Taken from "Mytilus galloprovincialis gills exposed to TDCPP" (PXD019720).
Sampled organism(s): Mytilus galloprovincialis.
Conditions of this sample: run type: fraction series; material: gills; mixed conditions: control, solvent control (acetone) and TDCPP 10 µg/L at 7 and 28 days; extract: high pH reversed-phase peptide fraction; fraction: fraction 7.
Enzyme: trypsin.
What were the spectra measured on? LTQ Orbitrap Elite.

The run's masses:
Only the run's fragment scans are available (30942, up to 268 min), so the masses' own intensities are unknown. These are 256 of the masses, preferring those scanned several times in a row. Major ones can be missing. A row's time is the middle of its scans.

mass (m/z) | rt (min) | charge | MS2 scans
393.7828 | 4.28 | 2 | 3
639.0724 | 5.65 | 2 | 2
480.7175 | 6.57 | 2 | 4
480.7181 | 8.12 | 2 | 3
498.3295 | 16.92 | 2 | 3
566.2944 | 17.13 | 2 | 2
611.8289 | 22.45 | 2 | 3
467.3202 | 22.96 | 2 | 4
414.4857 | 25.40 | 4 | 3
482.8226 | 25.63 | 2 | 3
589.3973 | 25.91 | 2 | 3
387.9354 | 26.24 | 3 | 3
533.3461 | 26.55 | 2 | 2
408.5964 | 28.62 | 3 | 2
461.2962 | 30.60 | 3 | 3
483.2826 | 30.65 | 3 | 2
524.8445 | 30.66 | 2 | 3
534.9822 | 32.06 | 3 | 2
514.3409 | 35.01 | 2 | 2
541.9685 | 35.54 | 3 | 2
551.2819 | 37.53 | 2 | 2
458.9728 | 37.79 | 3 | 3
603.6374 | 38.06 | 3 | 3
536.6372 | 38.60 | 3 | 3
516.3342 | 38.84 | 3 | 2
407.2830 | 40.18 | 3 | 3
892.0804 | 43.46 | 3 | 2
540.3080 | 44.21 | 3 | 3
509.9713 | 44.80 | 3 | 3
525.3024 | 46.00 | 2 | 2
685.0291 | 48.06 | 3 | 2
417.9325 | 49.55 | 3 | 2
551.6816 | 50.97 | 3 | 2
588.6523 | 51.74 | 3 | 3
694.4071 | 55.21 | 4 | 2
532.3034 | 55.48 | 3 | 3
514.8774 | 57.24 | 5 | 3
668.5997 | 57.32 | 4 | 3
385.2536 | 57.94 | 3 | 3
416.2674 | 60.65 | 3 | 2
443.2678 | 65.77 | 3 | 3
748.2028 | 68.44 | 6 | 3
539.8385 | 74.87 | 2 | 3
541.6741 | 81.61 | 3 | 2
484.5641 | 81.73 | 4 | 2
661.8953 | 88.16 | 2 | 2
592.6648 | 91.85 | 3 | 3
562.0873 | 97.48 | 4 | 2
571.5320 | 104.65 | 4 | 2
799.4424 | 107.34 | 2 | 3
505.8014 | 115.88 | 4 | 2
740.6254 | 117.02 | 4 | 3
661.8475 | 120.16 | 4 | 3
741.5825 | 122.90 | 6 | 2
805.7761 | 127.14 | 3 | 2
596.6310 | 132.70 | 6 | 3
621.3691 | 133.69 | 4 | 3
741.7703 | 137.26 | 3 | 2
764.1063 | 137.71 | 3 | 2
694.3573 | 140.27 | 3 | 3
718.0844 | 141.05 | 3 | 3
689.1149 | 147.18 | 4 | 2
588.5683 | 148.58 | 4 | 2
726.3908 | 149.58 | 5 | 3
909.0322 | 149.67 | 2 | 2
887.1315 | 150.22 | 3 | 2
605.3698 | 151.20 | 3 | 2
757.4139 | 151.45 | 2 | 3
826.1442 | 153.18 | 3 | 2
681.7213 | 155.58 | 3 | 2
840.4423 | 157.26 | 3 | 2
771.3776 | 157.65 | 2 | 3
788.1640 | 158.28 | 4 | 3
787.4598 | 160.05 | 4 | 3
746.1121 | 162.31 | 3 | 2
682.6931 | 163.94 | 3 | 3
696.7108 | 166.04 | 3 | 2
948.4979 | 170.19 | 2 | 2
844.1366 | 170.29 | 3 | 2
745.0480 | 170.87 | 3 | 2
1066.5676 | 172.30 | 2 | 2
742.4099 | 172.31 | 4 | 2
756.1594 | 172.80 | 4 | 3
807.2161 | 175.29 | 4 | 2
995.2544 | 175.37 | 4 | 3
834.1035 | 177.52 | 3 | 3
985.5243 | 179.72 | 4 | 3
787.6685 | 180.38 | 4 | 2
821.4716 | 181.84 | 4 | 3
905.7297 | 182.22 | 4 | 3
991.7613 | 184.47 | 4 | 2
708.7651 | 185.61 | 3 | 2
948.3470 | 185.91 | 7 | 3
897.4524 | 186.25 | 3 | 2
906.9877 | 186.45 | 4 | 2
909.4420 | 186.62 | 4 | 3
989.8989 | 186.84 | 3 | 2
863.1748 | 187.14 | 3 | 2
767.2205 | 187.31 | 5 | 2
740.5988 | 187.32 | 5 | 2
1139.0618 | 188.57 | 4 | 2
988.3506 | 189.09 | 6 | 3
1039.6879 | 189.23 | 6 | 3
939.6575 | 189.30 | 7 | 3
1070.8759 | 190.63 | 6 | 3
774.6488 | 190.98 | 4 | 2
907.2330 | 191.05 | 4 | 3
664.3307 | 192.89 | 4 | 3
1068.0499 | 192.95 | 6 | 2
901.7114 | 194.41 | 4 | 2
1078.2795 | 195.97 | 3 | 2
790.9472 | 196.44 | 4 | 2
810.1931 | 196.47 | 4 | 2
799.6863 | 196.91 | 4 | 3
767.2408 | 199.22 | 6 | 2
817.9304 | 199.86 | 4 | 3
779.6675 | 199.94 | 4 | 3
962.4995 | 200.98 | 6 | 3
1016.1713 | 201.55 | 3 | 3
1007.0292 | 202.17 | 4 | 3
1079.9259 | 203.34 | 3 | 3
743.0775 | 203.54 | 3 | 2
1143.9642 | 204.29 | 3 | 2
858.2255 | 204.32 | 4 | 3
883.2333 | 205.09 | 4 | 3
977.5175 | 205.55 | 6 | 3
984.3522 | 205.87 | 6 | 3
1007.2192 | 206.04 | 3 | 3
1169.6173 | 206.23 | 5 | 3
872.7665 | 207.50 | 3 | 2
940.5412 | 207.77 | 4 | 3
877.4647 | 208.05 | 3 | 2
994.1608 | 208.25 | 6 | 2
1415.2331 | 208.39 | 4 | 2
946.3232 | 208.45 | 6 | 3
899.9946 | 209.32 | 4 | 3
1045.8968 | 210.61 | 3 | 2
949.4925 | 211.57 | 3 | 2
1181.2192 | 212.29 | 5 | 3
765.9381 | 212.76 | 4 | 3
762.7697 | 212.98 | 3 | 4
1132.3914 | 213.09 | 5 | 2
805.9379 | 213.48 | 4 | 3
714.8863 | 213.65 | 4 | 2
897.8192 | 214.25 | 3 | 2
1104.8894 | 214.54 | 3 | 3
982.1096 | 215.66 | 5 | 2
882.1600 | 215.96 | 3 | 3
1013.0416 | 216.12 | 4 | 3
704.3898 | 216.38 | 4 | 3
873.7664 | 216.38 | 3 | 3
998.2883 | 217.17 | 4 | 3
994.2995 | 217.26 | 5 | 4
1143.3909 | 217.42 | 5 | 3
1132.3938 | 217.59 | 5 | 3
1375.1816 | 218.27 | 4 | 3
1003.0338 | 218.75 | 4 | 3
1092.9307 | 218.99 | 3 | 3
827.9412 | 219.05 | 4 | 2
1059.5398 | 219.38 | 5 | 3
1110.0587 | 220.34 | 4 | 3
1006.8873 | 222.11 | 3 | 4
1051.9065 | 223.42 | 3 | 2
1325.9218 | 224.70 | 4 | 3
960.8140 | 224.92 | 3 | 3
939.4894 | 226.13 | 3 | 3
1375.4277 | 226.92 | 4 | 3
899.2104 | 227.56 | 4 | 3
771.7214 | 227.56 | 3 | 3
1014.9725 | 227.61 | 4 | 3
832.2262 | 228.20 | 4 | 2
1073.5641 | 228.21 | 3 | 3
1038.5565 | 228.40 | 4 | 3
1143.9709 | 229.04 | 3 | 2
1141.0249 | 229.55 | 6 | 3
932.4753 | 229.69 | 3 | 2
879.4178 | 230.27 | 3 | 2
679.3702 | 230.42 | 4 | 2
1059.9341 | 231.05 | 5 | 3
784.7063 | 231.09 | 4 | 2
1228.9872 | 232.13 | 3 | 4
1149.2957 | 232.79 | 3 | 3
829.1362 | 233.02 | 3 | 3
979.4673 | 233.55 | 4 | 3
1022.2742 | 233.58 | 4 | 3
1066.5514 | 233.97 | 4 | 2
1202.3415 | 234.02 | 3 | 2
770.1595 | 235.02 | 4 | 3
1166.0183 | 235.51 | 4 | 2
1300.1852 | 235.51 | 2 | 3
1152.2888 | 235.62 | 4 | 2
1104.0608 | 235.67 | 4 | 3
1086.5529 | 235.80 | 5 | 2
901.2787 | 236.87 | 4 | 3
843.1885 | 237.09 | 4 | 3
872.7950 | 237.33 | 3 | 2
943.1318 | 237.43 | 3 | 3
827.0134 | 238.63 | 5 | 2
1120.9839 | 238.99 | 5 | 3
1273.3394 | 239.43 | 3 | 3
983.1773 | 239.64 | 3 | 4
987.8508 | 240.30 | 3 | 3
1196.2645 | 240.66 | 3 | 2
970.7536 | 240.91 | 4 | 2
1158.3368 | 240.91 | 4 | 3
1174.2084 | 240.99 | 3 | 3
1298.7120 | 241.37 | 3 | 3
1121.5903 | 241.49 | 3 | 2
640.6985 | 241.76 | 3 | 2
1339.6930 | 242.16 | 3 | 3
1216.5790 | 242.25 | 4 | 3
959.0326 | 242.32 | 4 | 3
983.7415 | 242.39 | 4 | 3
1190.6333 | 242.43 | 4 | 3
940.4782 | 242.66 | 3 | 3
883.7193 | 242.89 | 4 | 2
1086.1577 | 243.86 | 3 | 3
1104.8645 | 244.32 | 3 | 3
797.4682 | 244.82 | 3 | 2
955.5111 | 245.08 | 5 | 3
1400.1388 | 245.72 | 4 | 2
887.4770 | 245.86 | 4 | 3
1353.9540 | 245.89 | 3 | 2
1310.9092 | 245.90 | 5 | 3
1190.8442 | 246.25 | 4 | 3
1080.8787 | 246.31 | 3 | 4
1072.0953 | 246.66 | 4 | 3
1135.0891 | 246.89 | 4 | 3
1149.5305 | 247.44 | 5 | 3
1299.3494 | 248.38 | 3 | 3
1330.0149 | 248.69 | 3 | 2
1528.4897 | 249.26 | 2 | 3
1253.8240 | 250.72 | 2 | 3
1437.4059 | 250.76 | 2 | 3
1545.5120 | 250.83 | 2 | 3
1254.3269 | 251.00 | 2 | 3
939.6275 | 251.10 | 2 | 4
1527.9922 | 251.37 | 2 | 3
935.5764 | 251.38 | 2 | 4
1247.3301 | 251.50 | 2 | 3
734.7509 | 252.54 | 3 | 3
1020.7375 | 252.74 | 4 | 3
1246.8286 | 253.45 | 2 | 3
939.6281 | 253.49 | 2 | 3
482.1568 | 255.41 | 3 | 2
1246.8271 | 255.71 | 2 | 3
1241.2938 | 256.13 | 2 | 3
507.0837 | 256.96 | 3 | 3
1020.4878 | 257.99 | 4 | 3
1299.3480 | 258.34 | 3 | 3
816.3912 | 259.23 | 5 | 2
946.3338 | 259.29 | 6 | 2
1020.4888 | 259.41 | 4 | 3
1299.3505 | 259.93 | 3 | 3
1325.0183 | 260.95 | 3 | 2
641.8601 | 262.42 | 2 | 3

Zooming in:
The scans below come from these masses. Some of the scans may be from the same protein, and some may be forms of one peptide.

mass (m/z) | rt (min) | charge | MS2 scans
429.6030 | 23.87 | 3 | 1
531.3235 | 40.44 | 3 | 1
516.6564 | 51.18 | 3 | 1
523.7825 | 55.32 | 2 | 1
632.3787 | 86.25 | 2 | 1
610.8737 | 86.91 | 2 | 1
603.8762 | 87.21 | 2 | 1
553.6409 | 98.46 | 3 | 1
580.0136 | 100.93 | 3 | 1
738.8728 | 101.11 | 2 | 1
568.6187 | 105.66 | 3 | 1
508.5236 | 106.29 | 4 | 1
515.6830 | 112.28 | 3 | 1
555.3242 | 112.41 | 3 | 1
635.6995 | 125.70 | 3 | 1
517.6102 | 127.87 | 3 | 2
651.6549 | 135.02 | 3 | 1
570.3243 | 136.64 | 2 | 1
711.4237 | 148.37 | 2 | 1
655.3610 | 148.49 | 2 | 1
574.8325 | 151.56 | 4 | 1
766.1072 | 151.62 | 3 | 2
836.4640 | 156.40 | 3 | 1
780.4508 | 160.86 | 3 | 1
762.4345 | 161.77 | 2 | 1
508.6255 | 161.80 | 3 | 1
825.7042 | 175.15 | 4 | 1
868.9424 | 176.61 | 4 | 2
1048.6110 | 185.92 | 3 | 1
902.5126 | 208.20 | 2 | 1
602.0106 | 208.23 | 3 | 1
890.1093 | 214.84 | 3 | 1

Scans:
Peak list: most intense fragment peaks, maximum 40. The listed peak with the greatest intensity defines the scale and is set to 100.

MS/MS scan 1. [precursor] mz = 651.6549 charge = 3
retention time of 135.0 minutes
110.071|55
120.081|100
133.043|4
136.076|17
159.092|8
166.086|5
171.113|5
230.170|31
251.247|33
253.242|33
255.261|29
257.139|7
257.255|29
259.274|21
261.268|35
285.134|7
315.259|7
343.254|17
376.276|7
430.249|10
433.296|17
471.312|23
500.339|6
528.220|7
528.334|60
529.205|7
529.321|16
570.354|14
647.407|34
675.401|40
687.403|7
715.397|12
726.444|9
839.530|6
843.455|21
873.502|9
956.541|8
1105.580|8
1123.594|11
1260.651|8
Peak identities: y1 at 166.086; b1 at 343.254; b2 at 471.312; b3 at 528.334; b4 at 675.401; b6 at 873.502; b8 at 1123.594; b9 at 1260.651; b8-H2O at 1105.580; a1 at 315.259; a3 at 500.339; a4 at 647.407; int HF-CO at 257.139; int HF at 285.134; int HFEN at 528.220; imm(H) at 110.071; imm(F) at 120.081; imm(Y) at 136.076; tag ion at 230.170
Match: [TMT6plex]-LQGFPTYSHHFENF, 99%
Protein: NAD(P)H oxidase (H2O2-forming) (MGAL_10B090349, A0A8B6GX76)

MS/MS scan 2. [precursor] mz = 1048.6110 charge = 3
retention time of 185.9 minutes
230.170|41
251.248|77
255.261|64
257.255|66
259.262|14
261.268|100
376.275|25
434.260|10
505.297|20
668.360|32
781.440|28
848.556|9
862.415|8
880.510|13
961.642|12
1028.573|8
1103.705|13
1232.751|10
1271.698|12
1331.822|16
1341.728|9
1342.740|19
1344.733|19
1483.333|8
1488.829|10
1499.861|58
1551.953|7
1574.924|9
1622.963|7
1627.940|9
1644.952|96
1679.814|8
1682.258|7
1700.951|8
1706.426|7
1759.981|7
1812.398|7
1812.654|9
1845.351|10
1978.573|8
Peak identities: y1 at 376.275; y3 at 848.556; y4 at 961.642; y6 at 1103.705; y7 at 1232.751; y8 at 1331.822; y11 at 1644.952; y12 at 1759.981; b2 at 434.260; b3 at 505.297; b4 at 668.360; b5 at 781.440; b6 at 880.510; b9 at 1499.861; y11-NH3 at 1627.940; tag ion at 230.170
Match: [TMT6plex]-GFAYIVFK[TMT6plex]DPSEVEAALK[TMT6plex]DK[TMT6plex], 99%
Protein: Nucleolin (MGAL_10B047439, A0A8B6EPX2)

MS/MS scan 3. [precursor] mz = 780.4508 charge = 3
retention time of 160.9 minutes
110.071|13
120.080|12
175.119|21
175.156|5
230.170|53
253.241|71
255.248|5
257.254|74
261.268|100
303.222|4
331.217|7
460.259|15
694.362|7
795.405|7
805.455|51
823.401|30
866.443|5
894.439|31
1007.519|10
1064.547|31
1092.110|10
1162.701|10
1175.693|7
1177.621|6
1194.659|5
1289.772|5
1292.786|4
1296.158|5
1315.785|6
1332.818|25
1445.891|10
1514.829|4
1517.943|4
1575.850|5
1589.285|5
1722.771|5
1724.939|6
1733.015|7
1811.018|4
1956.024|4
Peak identities: y1 at 175.119; y7 at 805.455; y8 at 1162.701; y10 at 1332.818; y11 at 1445.891; b1 at 331.217; b2 at 460.259; b4 at 694.362; b5 at 823.401; b6 at 894.439; b7 at 1007.519; b8 at 1064.547; b9 at 1177.621; y10-NH3 at 1315.785; a1 at 303.222; a5 at 795.405; a6 at 866.443; imm(F) at 120.080; tag ion at 230.170
Match: [TMT6plex]-TEFSEALGLK[TMT6plex]PTSVFVR, 99%
Protein: NAD(P)H oxidase (H2O2-forming) (MGAL_10B090349, A0A8B6GX76)

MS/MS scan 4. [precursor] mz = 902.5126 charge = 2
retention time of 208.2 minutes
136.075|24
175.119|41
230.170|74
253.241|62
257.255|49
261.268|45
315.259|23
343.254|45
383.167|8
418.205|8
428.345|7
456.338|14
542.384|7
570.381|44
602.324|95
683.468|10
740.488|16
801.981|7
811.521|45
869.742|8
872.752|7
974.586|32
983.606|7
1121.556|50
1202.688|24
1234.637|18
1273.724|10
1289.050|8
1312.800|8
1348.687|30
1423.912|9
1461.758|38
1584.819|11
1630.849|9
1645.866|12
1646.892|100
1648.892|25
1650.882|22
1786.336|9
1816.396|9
Peak identities: y1 at 175.119; y3 at 418.205; y5 at 602.324; y10 at 1121.556; y11 at 1234.637; y12 at 1348.687; y13 at 1461.758; b1 at 343.254; b2 at 456.338; b3 at 570.381; b4 at 683.468; b5 at 740.488; b6 at 811.521; b7 at 974.586; b9 at 1202.688; b10 at 1273.724; a1 at 315.259; a2 at 428.345; a3 at 542.384; imm(Y) at 136.075; tag ion at 230.170
Match: [TMT6plex]-LLNLGAYIDAIQDR, 99%
Protein: Palmitoyl-protein thioesterase 1 (MGAL_10B082626, A0A8B6D6E2)

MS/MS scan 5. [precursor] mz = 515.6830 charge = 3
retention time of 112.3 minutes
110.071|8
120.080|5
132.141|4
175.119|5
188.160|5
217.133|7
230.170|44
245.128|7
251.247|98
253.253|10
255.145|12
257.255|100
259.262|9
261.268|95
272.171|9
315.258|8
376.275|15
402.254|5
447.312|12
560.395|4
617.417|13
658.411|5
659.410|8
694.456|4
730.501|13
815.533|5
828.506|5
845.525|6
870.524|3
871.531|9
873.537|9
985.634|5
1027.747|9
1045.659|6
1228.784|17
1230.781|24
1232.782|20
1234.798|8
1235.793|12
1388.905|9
Peak identities: y1 at 376.275; y3 at 617.417; y4 at 730.501; y5 at 845.525; b3 at 815.533; y5-NH3 at 828.506; a1 at 315.258; tag ion at 230.170
Match: [TMT6plex]-IK[TMT6plex]DIQIK[TMT6plex], 75%
Protein: non-specific serine/threonine protein kinase (MGAL_10B030722, A0A8B6GUF9), if the peptide is right

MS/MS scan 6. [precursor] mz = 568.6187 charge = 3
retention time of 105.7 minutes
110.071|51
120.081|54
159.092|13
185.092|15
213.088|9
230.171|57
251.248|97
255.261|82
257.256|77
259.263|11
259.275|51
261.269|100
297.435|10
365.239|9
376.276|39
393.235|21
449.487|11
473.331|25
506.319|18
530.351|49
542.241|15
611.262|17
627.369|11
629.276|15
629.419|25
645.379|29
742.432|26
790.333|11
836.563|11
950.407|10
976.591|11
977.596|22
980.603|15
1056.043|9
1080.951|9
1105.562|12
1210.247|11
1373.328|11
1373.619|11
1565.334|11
Peak identities: y1 at 376.276; y2 at 473.331; y3 at 530.351; y4 at 645.379; y5 at 742.432; b5 at 542.241; b6 at 629.276; y4-H2O at 627.369; b6-H2O at 611.262; imm(H) at 110.071; imm(F) at 120.081; imm(W) at 159.092; tag ion at 230.171
Match: TATHMSWFPDGPK[TMT6plex], 99%
Protein: Dynein intermediate chain 2, axonemal (MGAL_10B003073, A0A8B6HJV7)

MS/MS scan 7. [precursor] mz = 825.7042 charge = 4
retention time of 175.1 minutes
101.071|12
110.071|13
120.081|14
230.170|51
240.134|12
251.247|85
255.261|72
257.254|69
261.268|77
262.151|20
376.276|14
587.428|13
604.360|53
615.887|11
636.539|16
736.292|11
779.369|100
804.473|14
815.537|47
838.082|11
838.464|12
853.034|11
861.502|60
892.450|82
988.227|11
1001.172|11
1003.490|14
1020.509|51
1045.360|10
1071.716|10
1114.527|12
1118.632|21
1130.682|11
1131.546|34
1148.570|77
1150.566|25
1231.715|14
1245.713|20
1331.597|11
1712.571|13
Peak identities: y2 at 262.151; y7 at 779.369; y8 at 892.450; y9 at 1020.509; y10 at 1148.570; b1 at 587.428; b3 at 815.537; y9-NH3 at 1003.490; y10-NH3 at 1131.546; imm(Q) at 101.071; tag ion at 230.170
Match: [TMT6plex]-K[TMT6plex]VEK[TMT6plex]DEMYINTIQQLGSIMESR, 90%
Protein: Dynein intermediate chain 2, axonemal (MGAL_10B003073, A0A8B6HJV7)

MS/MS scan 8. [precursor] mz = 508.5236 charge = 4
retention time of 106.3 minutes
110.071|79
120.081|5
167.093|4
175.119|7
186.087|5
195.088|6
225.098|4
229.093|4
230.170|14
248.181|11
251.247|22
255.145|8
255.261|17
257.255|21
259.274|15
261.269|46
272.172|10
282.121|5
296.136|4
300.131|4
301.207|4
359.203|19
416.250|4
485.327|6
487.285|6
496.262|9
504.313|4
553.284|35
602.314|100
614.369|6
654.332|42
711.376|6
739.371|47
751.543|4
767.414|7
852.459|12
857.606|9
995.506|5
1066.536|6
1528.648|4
Peak identities: y1 at 175.119; y2 at 272.172; y3 at 359.203; y4 at 496.262; y5 at 553.284; y6 at 654.332; y7 at 767.414; y9 at 995.506; y10 at 1066.536; b1 at 416.250; b2 at 487.285; b3 at 602.314; b4 at 739.371; b5 at 852.459; y2-NH3 at 255.145; a4 at 711.376; int GH-CO at 167.093; int AN at 186.087; int GH at 195.088; int HS at 225.098; int NN at 229.093; int GHS at 282.121; int TGH at 296.136; int ANN at 300.131; imm(H) at 110.071; tag ion at 230.170
Match: [TMT6plex]-WADHLLANNLTGHSPR, 99%
Protein: SCP domain-containing protein (MGAL_10B029064, A0A8B6EJQ6)

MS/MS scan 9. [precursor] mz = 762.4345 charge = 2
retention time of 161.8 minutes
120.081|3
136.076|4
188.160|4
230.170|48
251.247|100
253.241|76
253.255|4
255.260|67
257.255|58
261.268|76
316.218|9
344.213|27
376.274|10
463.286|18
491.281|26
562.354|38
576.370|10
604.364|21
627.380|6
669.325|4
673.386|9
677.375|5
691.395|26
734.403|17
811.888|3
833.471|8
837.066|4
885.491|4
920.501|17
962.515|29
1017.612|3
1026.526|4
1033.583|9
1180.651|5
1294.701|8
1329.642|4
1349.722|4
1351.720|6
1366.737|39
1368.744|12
Peak identities: y1 at 376.274; y2 at 562.354; y3 at 677.375; y4 at 734.403; y5 at 833.471; y6 at 920.501; y7 at 1033.583; y8 at 1180.651; b1 at 344.213; b2 at 491.281; b3 at 604.364; b4 at 691.395; b7 at 962.515; b4-H2O at 673.386; a1 at 316.218; a2 at 463.286; a3 at 576.370; imm(F) at 120.081; tag ion at 230.170
Match: [TMT6plex]-NFLSVGDWK[TMT6plex], 99%
Protein: Dynein intermediate chain 2, axonemal (MGAL_10B003073, A0A8B6HJV7)

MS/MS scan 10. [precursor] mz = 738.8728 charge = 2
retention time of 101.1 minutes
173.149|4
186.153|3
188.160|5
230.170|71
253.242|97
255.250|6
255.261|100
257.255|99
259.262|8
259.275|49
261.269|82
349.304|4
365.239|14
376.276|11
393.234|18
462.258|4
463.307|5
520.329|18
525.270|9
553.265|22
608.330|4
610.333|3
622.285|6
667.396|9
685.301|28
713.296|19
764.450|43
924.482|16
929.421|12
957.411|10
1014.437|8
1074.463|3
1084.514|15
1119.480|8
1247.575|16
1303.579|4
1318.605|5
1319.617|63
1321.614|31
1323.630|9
Peak identities: y1 at 376.276; y2 at 463.307; y3 at 520.329; y4 at 667.396; y5 at 764.450; y6 at 924.482; y7 at 1084.514; b1 at 393.234; b2 at 553.265; b3 at 713.296; b5 at 957.411; b6 at 1014.437; a1 at 365.239; a2 at 525.270; a3 at 685.301; a5 at 929.421; tag ion at 230.170
Match: [TMT6plex]-YC[Carbamidomethyl]C[Carbamidomethyl]PFGSK[TMT6plex], 99%
Protein: Granulins domain-containing protein (MGAL_10B073416, A0A8B6EV71)

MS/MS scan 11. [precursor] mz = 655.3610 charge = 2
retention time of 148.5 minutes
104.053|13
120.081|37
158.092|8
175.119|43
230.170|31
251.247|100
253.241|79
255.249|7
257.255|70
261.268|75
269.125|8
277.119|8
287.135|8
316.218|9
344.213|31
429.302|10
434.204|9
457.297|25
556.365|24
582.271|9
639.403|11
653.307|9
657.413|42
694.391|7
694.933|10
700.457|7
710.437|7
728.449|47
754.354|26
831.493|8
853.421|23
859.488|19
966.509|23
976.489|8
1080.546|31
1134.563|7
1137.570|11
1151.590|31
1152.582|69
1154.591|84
Peak identities: y1 at 175.119; y4 at 582.271; y5 at 653.307; y6 at 754.354; y7 at 853.421; y8 at 966.509; b1 at 344.213; b2 at 457.297; b3 at 556.365; b4 at 657.413; b5 at 728.449; b6 at 859.488; y1-NH3 at 158.092; y2-NH3 at 287.135; y3-NH3 at 434.204; b4-H2O at 639.403; b5-H2O at 710.437; a1 at 316.218; a2 at 429.302; a5 at 700.457; a6 at 831.493; imm(M) at 104.053; imm(F) at 120.081; tag ion at 230.170
Match: [TMT6plex]-NLVTAMFER, 99%
Protein: Dynein intermediate chain 2, axonemal (MGAL_10B003073, A0A8B6HJV7)

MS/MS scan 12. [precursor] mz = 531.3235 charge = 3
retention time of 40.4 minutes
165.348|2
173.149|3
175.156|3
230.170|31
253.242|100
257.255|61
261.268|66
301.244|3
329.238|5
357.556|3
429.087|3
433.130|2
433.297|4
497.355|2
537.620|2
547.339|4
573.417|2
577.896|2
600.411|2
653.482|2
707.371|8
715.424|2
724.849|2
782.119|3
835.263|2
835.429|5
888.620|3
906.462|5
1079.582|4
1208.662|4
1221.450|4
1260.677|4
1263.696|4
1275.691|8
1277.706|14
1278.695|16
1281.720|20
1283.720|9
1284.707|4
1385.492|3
Peak identities: y2 at 433.297; y3 at 547.339; y4 at 707.371; y5 at 835.429; y6 at 906.462; b1 at 329.238; a1 at 301.244; tag ion at 230.170
Match: [TMT6plex]-VK[TMT6plex]AQC[Carbamidomethyl]NGK[TMT6plex], 90%
Protein: SUEL-type lectin domain-containing protein (MGAL_10B065918, A0A8B6CG91)

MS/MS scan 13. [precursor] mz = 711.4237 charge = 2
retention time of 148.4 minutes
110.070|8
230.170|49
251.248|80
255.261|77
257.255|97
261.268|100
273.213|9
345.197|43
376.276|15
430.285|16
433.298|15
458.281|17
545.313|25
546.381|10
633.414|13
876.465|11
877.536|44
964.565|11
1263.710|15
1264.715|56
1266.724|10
Peak identities: y1 at 376.276; y2 at 433.298; y3 at 546.381; y4 at 633.414; y6 at 877.536; y7 at 964.565; b1 at 345.197; b2 at 458.281; b3 at 545.313; b6 at 876.465; a2 at 430.285; tag ion at 230.170
Match: [TMT6plex]-DLSPFSLGK[TMT6plex], 99%
Protein: Glutathione S-transferase omega (MGAL_10B026657, A0A8B6HRA1)

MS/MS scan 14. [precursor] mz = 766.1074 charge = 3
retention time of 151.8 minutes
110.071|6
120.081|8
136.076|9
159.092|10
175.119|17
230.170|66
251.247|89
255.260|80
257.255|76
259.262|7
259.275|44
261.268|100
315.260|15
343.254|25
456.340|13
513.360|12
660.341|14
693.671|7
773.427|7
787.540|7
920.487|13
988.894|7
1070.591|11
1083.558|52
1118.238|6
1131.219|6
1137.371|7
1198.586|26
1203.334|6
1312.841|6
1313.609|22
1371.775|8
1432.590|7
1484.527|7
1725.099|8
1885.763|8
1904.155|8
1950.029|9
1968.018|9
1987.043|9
Peak identities: y1 at 175.119; y6 at 660.341; y7 at 773.427; y8 at 920.487; y9 at 1083.558; y10 at 1198.586; y11 at 1313.609; b1 at 343.254; b2 at 456.340; b3 at 513.360; a1 at 315.260; imm(F) at 120.081; imm(Y) at 136.076; tag ion at 230.170
Match: [TMT6plex]-ILGIK[TMT6plex]DDYFIAQGTQR, 99%
Protein: Radial spoke head protein 9 homolog (MGAL_10B012726, A0A8B6GLW0)

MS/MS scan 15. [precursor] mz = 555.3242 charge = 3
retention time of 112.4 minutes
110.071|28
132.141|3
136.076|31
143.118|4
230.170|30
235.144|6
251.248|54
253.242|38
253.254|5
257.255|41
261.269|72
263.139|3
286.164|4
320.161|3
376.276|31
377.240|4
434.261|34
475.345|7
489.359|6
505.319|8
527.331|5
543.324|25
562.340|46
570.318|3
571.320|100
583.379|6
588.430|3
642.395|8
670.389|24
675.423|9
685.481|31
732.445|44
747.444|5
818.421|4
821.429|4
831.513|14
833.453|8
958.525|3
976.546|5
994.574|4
Peak identities: y1 at 376.276; y2 at 505.319; y3 at 562.340; y4 at 675.423; y5 at 732.445; y6 at 831.513; y7 at 994.574; b1 at 377.240; b2 at 434.261; b3 at 571.320; b3 2+ at 286.164; b4 at 670.389; b5 at 833.453; a3 at 543.324; a4 at 642.395; int VY-CO at 235.144; int VY at 263.139; int YVG at 320.161; imm(H) at 110.071; imm(Y) at 136.076; tag ion at 230.170
Match: [TMT6plex]-FGHVYVGIGEK[TMT6plex], 99%
Protein: Radial spoke head protein 9 homolog (MGAL_10B012726, A0A8B6GLW0)

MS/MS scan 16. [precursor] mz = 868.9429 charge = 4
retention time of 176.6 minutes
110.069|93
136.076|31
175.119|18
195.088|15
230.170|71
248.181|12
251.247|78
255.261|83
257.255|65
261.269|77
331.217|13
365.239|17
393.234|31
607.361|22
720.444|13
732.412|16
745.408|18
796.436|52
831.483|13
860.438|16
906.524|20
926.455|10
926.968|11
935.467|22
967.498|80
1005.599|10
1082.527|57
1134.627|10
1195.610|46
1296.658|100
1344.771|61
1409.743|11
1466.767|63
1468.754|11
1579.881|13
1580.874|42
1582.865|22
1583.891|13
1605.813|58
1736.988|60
Peak identities: y1 at 175.119; y6 at 796.436; y8 at 967.498; y9 at 1082.527; y10 at 1195.610; y11 at 1296.658; y12 at 1409.743; y13 at 1466.767; b1 at 331.217; b4 at 745.408; b5 at 860.438; b10 at 1605.813; b12 2+ at 935.467; b12-H2O 2+ at 926.455; int HG at 195.088; imm(H) at 110.069; imm(Y) at 136.076; tag ion at 230.170
Match: [TMT6plex]-TWLDDK[TMT6plex]EGSDYTHGITLDGNPYTFLR, 99%
Protein: Profilin (MGAL_10B057061, A0A8B6CHE6)

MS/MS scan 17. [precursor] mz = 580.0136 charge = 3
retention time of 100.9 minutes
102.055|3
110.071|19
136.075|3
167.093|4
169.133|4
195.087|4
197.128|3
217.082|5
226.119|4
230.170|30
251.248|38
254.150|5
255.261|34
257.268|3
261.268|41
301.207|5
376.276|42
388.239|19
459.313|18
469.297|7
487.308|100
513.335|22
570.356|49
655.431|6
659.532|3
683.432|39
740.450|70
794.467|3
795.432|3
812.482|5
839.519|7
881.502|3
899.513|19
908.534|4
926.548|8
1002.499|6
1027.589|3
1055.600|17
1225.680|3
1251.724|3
Peak identities: y1 at 376.276; y2 at 513.335; y3 at 570.356; y5 at 812.482; y6 at 899.513; y10 at 1251.724; b1 at 301.207; b2 at 388.239; b3 at 487.308; b5 at 683.432; b6 at 740.450; b7 at 839.519; b8 at 926.548; b9 at 1055.600; y5-H2O at 794.467; y6-H2O at 881.502; b3-H2O at 469.297; b8-H2O at 908.534; a3 at 459.313; a5 at 655.431; int GH-CO at 167.093; int VP-CO at 169.133; int GH at 195.087; int VP at 197.128; int SE at 217.082; int PVG at 254.150; imm(E) at 102.055; imm(H) at 110.071; tag ion at 230.170
Match: [TMT6plex]-ASVPVGVSELGHK[TMT6plex], 99%
Protein: CXXC motif containing zinc binding protein (MGAL_10B053889, A0A8B6GJV2)

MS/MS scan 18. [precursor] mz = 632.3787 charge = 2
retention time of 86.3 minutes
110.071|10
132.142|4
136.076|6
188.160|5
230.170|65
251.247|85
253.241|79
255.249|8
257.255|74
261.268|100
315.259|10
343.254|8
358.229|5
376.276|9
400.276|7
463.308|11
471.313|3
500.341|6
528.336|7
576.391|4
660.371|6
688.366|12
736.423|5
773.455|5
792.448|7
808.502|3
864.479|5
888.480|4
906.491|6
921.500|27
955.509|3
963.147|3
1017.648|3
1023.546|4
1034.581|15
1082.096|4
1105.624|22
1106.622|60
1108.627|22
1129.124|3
Peak identities: y1 at 376.276; y2 at 463.308; y3 at 576.391; y4 at 736.423; y5 at 864.479; y6 at 921.500; b1 at 343.254; b2 at 400.276; b3 at 528.336; b4 at 688.366; b6 at 888.480; a1 at 315.259; a3 at 500.341; a4 at 660.371; tag ion at 230.170
Match: [TMT6plex]-LGQC[Carbamidomethyl]ISK[TMT6plex], 50% or [TMT6plex]-IGQC[Carbamidomethyl]LSK[TMT6plex], 50%
Protein: Leucine-rich PPR motif-containing protein, mitochondrial (MGAL_10B060224, A0A8B6CJW3)

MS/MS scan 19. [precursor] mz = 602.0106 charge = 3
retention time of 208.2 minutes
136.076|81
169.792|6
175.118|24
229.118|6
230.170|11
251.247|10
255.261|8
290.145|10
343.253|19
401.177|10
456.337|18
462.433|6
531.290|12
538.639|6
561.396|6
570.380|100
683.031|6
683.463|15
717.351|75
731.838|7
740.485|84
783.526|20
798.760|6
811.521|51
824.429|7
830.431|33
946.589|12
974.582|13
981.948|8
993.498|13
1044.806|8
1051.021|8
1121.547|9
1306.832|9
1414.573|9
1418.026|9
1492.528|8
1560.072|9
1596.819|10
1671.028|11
Same neutral mass as scan 4, in a different charge state and at about the same time. The peaks in common include scan 4's b2, b3, b4, b5, b6, b7, y1 and y10.
Peak identities: y1 at 175.118; y2 at 290.145; y4 at 531.290; y6 at 717.351; y7 at 830.431; y8 at 993.498; y10 at 1121.547; b1 at 343.253; b2 at 456.337; b3 at 570.380; b4 at 683.463; b5 at 740.485; b6 at 811.521; b7 at 974.582; y3-NH3 at 401.177; a6 at 783.526; a7 at 946.589; int ID at 229.118; imm(Y) at 136.076; tag ion at 230.170
Match: [TMT6plex]-LLNLGAYIDAIQDR, 99%
Protein: Palmitoyl-protein thioesterase 1 (MGAL_10B082626, A0A8B6D6E2)

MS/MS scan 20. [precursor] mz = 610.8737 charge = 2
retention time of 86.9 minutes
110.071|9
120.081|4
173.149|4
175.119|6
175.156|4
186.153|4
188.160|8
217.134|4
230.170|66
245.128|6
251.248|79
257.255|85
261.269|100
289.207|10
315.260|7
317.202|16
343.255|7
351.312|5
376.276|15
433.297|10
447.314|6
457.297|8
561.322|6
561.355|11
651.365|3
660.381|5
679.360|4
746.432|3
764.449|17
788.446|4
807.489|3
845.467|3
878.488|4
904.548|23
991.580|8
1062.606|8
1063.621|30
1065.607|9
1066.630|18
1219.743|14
Peak identities: y1 at 376.276; y2 at 433.297; y3 at 561.355; y5 at 807.489; y6 at 904.548; b1 at 317.202; b3 at 561.322; b4 at 660.381; b5 at 788.446; b6 at 845.467; a1 at 289.207; imm(F) at 120.081; tag ion at 230.170
Match: [TMT6plex]-SPFVQGK[TMT6plex], 99%
Protein: Proteasome assembly chaperone 2 (MGAL_10B084999, A0A8B6FKL1)

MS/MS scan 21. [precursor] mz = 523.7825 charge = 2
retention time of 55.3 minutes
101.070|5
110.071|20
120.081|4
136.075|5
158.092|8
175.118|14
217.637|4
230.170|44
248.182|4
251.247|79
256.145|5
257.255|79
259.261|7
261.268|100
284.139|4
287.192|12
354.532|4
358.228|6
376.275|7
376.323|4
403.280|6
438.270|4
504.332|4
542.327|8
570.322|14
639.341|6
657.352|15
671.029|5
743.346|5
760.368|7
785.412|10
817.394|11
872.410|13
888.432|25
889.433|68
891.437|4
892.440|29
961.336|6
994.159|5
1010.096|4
Peak identities: y1 at 175.118; y6 at 760.368; b1 at 287.192; b3 at 570.322; b4 at 657.352; b5 at 785.412; y1-NH3 at 158.092; y6-NH3 at 743.346; b4-H2O at 639.341; a3 at 542.327; imm(Q) at 101.070; tag ion at 230.170
Match: [TMT6plex]-GPWSQSR, 90%
Protein: S phase cyclin A-associated protein in the endoplasmic reticulum (MGAL_10B083032, A0A8B6CQG7)

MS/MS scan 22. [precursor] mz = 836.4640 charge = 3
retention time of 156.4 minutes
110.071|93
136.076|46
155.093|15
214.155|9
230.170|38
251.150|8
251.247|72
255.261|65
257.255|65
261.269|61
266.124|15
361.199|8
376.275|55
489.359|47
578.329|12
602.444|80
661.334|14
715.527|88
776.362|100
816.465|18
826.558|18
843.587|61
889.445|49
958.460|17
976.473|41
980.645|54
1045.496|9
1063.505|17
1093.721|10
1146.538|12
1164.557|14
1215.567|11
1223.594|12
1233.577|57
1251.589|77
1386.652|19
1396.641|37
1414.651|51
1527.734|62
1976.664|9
Peak identities: y1 at 376.275; y2 at 489.359; y3 at 602.444; y4 at 715.527; y5 at 843.587; y6 at 980.645; y7 at 1093.721; b4 at 661.334; b5 at 776.362; b6 at 889.445; b7 at 976.473; b8 at 1063.505; b9 at 1164.557; b10 at 1251.589; b11 at 1414.651; b12 at 1527.734; y5-NH3 at 826.558; b7-H2O at 958.460; b8-H2O at 1045.496; b9-H2O at 1146.538; b10-H2O at 1233.577; b11-H2O at 1396.641; a10 at 1223.594; a11 at 1386.652; int LH at 251.150; int HQ at 266.124; imm(H) at 110.071; imm(Y) at 136.076; tag ion at 230.170
Match: [TMT6plex]-SQSEDLSSTSYLHQLLLK[TMT6plex], 99%
Protein: Acyl-coenzyme A oxidase (MGAL_10B014494, A0A8B6F498)

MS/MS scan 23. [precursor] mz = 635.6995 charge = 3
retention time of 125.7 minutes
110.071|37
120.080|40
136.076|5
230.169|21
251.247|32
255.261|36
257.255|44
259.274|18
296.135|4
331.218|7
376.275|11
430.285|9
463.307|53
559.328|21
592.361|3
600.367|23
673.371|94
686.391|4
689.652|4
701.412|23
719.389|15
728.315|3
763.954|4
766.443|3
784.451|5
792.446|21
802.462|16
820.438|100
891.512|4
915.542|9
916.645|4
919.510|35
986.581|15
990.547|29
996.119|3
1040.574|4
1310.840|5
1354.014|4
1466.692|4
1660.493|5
Peak identities: y1 at 376.275; y2 at 463.307; y3 at 600.367; y4 at 701.412; y5 at 802.462; y6 at 915.542; y7 at 986.581; b1 at 331.218; b2 at 430.285; b3 at 559.328; b4 at 673.371; b5 at 820.438; b6 at 919.510; b7 at 990.547; y5-H2O at 784.451; a5 at 792.446; a6 at 891.512; imm(H) at 110.071; imm(F) at 120.080; tag ion at 230.169
Match: [TMT6plex]-TVENFVALTTHSK[TMT6plex], 99%
Protein: Peptidyl-prolyl cis-trans isomerase (MGAL_10B044806, A0A8B6FTW5)

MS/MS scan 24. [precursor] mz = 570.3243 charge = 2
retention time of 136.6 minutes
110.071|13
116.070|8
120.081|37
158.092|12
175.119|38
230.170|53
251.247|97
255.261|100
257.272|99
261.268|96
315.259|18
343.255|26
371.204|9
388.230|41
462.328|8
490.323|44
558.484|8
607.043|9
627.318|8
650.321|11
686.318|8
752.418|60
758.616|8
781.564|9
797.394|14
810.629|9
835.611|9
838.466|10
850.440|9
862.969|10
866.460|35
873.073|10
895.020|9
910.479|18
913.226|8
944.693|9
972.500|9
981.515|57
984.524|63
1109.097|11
Peak identities: y1 at 175.119; y3 at 388.230; y5 at 650.321; y6 at 797.394; b1 at 343.255; b2 at 490.323; b4 at 752.418; b5 at 866.460; y1-NH3 at 158.092; y3-NH3 at 371.204; a1 at 315.259; a2 at 462.328; a5 at 838.466; imm(F) at 120.081; tag ion at 230.170
Match: [TMT6plex]-LFFDNVR, 95%
Protein: Acyl-coenzyme A oxidase (MGAL_10B014494, A0A8B6F498)

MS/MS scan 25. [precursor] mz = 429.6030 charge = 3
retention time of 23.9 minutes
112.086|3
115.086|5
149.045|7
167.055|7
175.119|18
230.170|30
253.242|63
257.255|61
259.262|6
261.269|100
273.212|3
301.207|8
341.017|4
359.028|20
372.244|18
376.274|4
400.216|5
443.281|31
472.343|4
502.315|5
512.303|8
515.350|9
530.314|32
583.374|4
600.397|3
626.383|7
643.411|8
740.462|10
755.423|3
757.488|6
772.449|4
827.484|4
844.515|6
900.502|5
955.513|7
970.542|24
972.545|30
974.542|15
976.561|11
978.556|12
Peak identities: y1 at 175.119; y4 at 757.488; y5 at 844.515; b1 at 301.207; b2 at 372.244; b3 at 443.281; b4 at 530.314; b6 at 755.423; y2-NH3 at 515.350; y3-NH3 at 643.411; y4-NH3 at 740.462; b4-H2O at 512.303; a1 at 273.212; a4 at 502.315; int PQK[TMT6plex] at 583.374; imm(R-NH3) at 112.086; tag ion at 230.170
Match: [TMT6plex]-AAASPQK[TMT6plex]R, 99%
Protein: Nucleolin (MGAL_10B047439, A0A8B6EPX2)

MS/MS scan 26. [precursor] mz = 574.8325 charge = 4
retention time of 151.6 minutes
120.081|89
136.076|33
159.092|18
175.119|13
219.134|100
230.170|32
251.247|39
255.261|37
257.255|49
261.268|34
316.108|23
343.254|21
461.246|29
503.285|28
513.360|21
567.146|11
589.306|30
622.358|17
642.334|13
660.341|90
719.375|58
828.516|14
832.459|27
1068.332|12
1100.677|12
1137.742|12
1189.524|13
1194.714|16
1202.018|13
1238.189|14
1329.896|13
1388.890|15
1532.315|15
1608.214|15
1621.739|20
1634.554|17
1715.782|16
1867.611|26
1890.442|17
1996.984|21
Same neutral mass as scan 14, in a different charge state and at about the same time. Shared peaks include scan 14's b1, b3, y1 and y6.
Peak identities: y1 at 175.119; y4 at 461.246; y5 at 589.306; y6 at 660.341; b1 at 343.254; b3 at 513.360; y6-H2O at 642.334; imm(F) at 120.081; imm(Y) at 136.076; tag ion at 230.170
Match: [TMT6plex]-ILGIK[TMT6plex]DDYFIAQGTQR, 90%
Protein: Radial spoke head protein 9 homolog (MGAL_10B012726, A0A8B6GLW0)

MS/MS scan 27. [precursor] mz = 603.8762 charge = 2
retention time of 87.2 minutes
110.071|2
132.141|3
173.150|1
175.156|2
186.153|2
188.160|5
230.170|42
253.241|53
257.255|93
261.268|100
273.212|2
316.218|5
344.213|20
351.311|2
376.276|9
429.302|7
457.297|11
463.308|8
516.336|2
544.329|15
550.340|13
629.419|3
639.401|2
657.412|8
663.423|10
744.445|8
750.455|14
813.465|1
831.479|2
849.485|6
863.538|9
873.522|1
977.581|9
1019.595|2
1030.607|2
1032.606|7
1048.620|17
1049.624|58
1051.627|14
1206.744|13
Peak identities: y1 at 376.276; y2 at 463.308; y3 at 550.340; y4 at 663.423; y5 at 750.455; y6 at 863.538; b1 at 344.213; b2 at 457.297; b3 at 544.329; b4 at 657.412; b5 at 744.445; b6 at 831.479; b4-H2O at 639.401; b6-H2O at 813.465; a1 at 316.218; a2 at 429.302; a3 at 516.336; a4 at 629.419; p at 1206.744; tag ion at 230.170
Match: [TMT6plex]-NLSLSSK[TMT6plex], 95%
Protein: SCP domain-containing protein (MGAL_10B029064, A0A8B6EJQ6)

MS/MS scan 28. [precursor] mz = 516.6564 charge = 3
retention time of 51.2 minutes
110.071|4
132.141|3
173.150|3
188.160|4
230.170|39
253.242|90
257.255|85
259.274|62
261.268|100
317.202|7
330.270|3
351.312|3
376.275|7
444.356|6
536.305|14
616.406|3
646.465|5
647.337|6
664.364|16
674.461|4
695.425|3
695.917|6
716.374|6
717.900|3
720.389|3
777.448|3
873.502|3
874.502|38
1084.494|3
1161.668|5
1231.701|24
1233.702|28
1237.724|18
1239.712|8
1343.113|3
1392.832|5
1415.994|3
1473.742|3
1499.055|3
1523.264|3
Peak identities: y1 at 376.275; y2 at 536.305; y3 at 664.364; y4 at 777.448; y5 at 874.502; b1 at 317.202; b2 at 674.461; y3-NH3 at 647.337; a2 at 646.465; tag ion at 230.170
Match: [TMT6plex]-SK[TMT6plex]PIQC[Carbamidomethyl]K[TMT6plex], 99%
Protein: S-(Hydroxymethyl)glutathione dehydrogenase / alcohol dehydrogenase (MGAL_10B088036, A0A8B6D7G1)

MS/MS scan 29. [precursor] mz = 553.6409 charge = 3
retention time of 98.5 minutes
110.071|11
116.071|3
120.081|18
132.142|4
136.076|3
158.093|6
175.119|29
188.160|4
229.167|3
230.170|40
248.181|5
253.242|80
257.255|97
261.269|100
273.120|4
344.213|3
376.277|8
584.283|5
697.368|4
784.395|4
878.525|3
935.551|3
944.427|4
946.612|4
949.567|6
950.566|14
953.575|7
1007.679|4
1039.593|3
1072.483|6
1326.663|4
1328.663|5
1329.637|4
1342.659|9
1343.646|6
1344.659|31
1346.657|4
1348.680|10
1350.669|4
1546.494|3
Peak identities: y1 at 175.119; y4 at 584.283; y5 at 697.368; y6 at 784.395; y7 at 944.427; y8 at 1072.483; y1-NH3 at 158.093; y2-NH3 at 273.120; imm(F) at 120.081; tag ion at 230.170
Match: [TMT6plex]-K[TMT6plex]QC[Carbamidomethyl]SLFFDR, 90%
Protein: ATP-dependent RNA helicase DOB1 (MGAL_10B048401, A0A8B6BZH3)

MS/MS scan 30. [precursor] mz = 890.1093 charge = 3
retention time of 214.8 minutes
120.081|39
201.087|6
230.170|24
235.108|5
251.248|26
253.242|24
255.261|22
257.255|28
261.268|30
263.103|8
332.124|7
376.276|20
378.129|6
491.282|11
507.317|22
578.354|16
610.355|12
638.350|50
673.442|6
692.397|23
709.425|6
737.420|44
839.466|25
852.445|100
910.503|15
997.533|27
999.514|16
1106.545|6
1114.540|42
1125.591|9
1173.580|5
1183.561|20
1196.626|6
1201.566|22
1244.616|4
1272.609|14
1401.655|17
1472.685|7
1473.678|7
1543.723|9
Peak identities: y1 at 376.276; y2 at 507.317; y3 at 578.354; y4 at 692.397; y5 at 839.466; y6 at 910.503; y7 at 997.533; y8 at 1125.591; y9 at 1196.626; b3 at 491.282; b4 at 638.350; b5 at 737.420; b6 at 852.445; b7 at 999.514; b8 at 1114.540; b9 at 1201.566; b10 at 1272.609; b11 at 1401.655; b12 at 1472.685; b13 at 1543.723; b9-H2O at 1183.561; a4 at 610.355; a5 at 709.425; a9 at 1173.580; a10 at 1244.616; int AE at 201.087; int DF-CO at 235.108; int DF at 263.103; int DFD at 378.129; imm(F) at 120.081; tag ion at 230.170; b12 13C at 1473.678
Match: [TMT6plex]-GFGFVDFDSAEAAQSAFNAMK[TMT6plex], 99%
Protein: Nucleolin (MGAL_10B047439, A0A8B6EPX2)

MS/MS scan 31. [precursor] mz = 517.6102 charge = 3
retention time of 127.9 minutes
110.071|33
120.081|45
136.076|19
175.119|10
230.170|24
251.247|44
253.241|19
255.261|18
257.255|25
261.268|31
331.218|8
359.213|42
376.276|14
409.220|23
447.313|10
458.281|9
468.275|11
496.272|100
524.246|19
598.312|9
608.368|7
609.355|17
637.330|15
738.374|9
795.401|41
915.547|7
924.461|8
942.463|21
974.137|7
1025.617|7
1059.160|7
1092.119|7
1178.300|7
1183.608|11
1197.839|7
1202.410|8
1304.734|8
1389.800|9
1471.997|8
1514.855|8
Peak identities: y1 at 175.119; y3 at 409.220; y4 at 524.246; y5 at 637.330; y6 at 738.374; y7 at 795.401; y8 at 942.463; b1 at 359.213; b2 at 496.272; b3 at 609.355; y8-H2O at 924.461; a1 at 331.218; a2 at 468.275; imm(H) at 110.071; imm(F) at 120.081; tag ion at 230.170
Match: [TMT6plex]-EHLFGTLDFSR, 99%
Protein: NAD(P)H oxidase (H2O2-forming) (MGAL_10B090349, A0A8B6GX76)

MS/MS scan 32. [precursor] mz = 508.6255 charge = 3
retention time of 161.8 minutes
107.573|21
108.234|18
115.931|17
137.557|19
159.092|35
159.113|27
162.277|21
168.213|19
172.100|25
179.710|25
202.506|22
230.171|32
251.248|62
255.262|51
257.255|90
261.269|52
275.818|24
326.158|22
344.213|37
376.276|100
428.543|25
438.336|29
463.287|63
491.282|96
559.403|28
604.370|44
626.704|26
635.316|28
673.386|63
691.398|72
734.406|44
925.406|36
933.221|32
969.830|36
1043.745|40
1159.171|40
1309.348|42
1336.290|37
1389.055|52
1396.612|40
Same neutral mass as scan 9, in a different charge state and at about the same time. Recurring here: scan 9's b1, b2, b3, b4, y1 and y4.
Peak identities: y1 at 376.276; y4 at 734.406; b1 at 344.213; b2 at 491.282; b3 at 604.370; b4 at 691.398; b4-H2O at 673.386; a2 at 463.287; imm(W) at 159.092; tag ion at 230.171
Match: [TMT6plex]-NFLSVGDWK[TMT6plex], 99%
Protein: Dynein intermediate chain 2, axonemal (MGAL_10B003073, A0A8B6HJV7)

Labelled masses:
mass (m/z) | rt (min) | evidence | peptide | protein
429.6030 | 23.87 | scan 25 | [TMT6plex]-AAASPQK[TMT6plex]R | Nucleolin (A0A8B6EPX2)
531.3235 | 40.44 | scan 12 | [TMT6plex]-VK[TMT6plex]AQC[Carbamidomethyl]NGK[TMT6plex] | SUEL-type lectin domain-containing protein (A0A8B6CG91)
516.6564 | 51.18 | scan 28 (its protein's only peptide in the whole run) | [TMT6plex]-SK[TMT6plex]PIQC[Carbamidomethyl]K[TMT6plex] | S-(Hydroxymethyl)glutathione dehydrogenase / alcohol dehydrogenase (A0A8B6D7G1) (rests on one peptide)
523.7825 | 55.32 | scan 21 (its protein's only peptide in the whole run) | [TMT6plex]-GPWSQSR | S phase cyclin A-associated protein in the endoplasmic reticulum (A0A8B6CQG7) (rests on one peptide)
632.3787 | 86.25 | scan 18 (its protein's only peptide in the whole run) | [TMT6plex]-LGQC[Carbamidomethyl]ISK[TMT6plex] (I or L uncertain) | Leucine-rich PPR motif-containing protein, mitochondrial (A0A8B6CJW3) (rests on one peptide)
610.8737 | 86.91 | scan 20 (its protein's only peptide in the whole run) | [TMT6plex]-SPFVQGK[TMT6plex] | Proteasome assembly chaperone 2 (A0A8B6FKL1) (rests on one peptide)
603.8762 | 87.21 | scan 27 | [TMT6plex]-NLSLSSK[TMT6plex] | SCP domain-containing protein (A0A8B6EJQ6)
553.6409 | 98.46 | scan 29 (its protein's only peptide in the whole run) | [TMT6plex]-K[TMT6plex]QC[Carbamidomethyl]SLFFDR | ATP-dependent RNA helicase DOB1 (A0A8B6BZH3) (rests on one peptide)
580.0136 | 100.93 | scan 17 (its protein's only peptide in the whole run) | [TMT6plex]-ASVPVGVSELGHK[TMT6plex] | CXXC motif containing zinc binding protein (A0A8B6GJV2) (rests on one peptide)
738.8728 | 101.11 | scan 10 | [TMT6plex]-YC[Carbamidomethyl]C[Carbamidomethyl]PFGSK[TMT6plex] | Granulins domain-containing protein (A0A8B6EV71)
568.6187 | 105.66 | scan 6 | TATHMSWFPDGPK[TMT6plex] | Dynein intermediate chain 2, axonemal (A0A8B6HJV7)
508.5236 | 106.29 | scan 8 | [TMT6plex]-WADHLLANNLTGHSPR | SCP domain-containing protein (A0A8B6EJQ6)
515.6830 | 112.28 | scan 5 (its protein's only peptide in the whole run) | [TMT6plex]-IK[TMT6plex]DIQIK[TMT6plex] (uncertain) | non-specific serine/threonine protein kinase (A0A8B6GUF9), if the peptide is right (rests on one peptide)
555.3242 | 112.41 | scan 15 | [TMT6plex]-FGHVYVGIGEK[TMT6plex] | Radial spoke head protein 9 homolog (A0A8B6GLW0)
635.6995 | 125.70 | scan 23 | [TMT6plex]-TVENFVALTTHSK[TMT6plex] | Peptidyl-prolyl cis-trans isomerase (A0A8B6FTW5)
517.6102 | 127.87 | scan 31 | [TMT6plex]-EHLFGTLDFSR | NAD(P)H oxidase (H2O2-forming) (A0A8B6GX76)
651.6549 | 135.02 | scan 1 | [TMT6plex]-LQGFPTYSHHFENF | NAD(P)H oxidase (H2O2-forming) (A0A8B6GX76)
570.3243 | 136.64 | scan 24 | [TMT6plex]-LFFDNVR | Acyl-coenzyme A oxidase (A0A8B6F498)
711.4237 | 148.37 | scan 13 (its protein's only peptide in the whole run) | [TMT6plex]-DLSPFSLGK[TMT6plex] | Glutathione S-transferase omega (A0A8B6HRA1) (rests on one peptide)
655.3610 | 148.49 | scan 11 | [TMT6plex]-NLVTAMFER | Dynein intermediate chain 2, axonemal (A0A8B6HJV7)
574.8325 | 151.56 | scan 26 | [TMT6plex]-ILGIK[TMT6plex]DDYFIAQGTQR | Radial spoke head protein 9 homolog (A0A8B6GLW0)
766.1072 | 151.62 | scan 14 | [TMT6plex]-ILGIK[TMT6plex]DDYFIAQGTQR | Radial spoke head protein 9 homolog (A0A8B6GLW0)
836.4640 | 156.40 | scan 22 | [TMT6plex]-SQSEDLSSTSYLHQLLLK[TMT6plex] | Acyl-coenzyme A oxidase (A0A8B6F498)
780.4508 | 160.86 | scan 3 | [TMT6plex]-TEFSEALGLK[TMT6plex]PTSVFVR | NAD(P)H oxidase (H2O2-forming) (A0A8B6GX76)
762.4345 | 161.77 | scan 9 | [TMT6plex]-NFLSVGDWK[TMT6plex] | Dynein intermediate chain 2, axonemal (A0A8B6HJV7)
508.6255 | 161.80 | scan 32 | [TMT6plex]-NFLSVGDWK[TMT6plex] | Dynein intermediate chain 2, axonemal (A0A8B6HJV7)
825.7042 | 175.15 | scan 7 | [TMT6plex]-K[TMT6plex]VEK[TMT6plex]DEMYINTIQQLGSIMESR | Dynein intermediate chain 2, axonemal (A0A8B6HJV7)
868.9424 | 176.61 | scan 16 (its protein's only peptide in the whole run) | [TMT6plex]-TWLDDK[TMT6plex]EGSDYTHGITLDGNPYTFLR | Profilin (A0A8B6CHE6) (rests on one peptide)
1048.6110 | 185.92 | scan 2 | [TMT6plex]-GFAYIVFK[TMT6plex]DPSEVEAALK[TMT6plex]DK[TMT6plex] | Nucleolin (A0A8B6EPX2)
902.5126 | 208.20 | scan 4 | [TMT6plex]-LLNLGAYIDAIQDR | Palmitoyl-protein thioesterase 1 (A0A8B6D6E2)
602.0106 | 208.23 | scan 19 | [TMT6plex]-LLNLGAYIDAIQDR | Palmitoyl-protein thioesterase 1 (A0A8B6D6E2)
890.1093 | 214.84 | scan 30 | [TMT6plex]-GFGFVDFDSAEAAQSAFNAMK[TMT6plex] | Nucleolin (A0A8B6EPX2)

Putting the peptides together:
- Scans 1, 3 and 31: 3 peptides of NAD(P)H oxidase (H2O2-forming) (MGAL_10B090349, A0A8B6GX76). These scans cover residues 435-445, 858-874 and 1558-1571 of its 1571 residues.
- Scans 2, 25 and 30: 3 peptides of Nucleolin (MGAL_10B047439, A0A8B6EPX2). These scans cover residues 48-55, 364-383 and 462-482 of its 569 residues.
- Scans 6, 7, 9, 11 and 32: 4 peptides of Dynein intermediate chain 2, axonemal (MGAL_10B003073, A0A8B6HJV7). These scans cover residues 99-120, 163-175, 378-386 and 493-501 of its 614 residues.
- Scans 8 and 27: 2 peptides of SCP domain-containing protein (MGAL_10B029064, A0A8B6EJQ6). These scans cover residues 81-87 and 151-166 of its 270 residues.
- Scans 14, 15 and 26: 2 peptides of Radial spoke head protein 9 homolog (MGAL_10B012726, A0A8B6GLW0). These scans cover residues 92-107 and 300-310 of its 318 residues.
- Scans 22 and 24: 2 peptides of Acyl-coenzyme A oxidase (MGAL_10B014494, A0A8B6F498). These scans cover residues 285-291 and 491-508 of its 655 residues.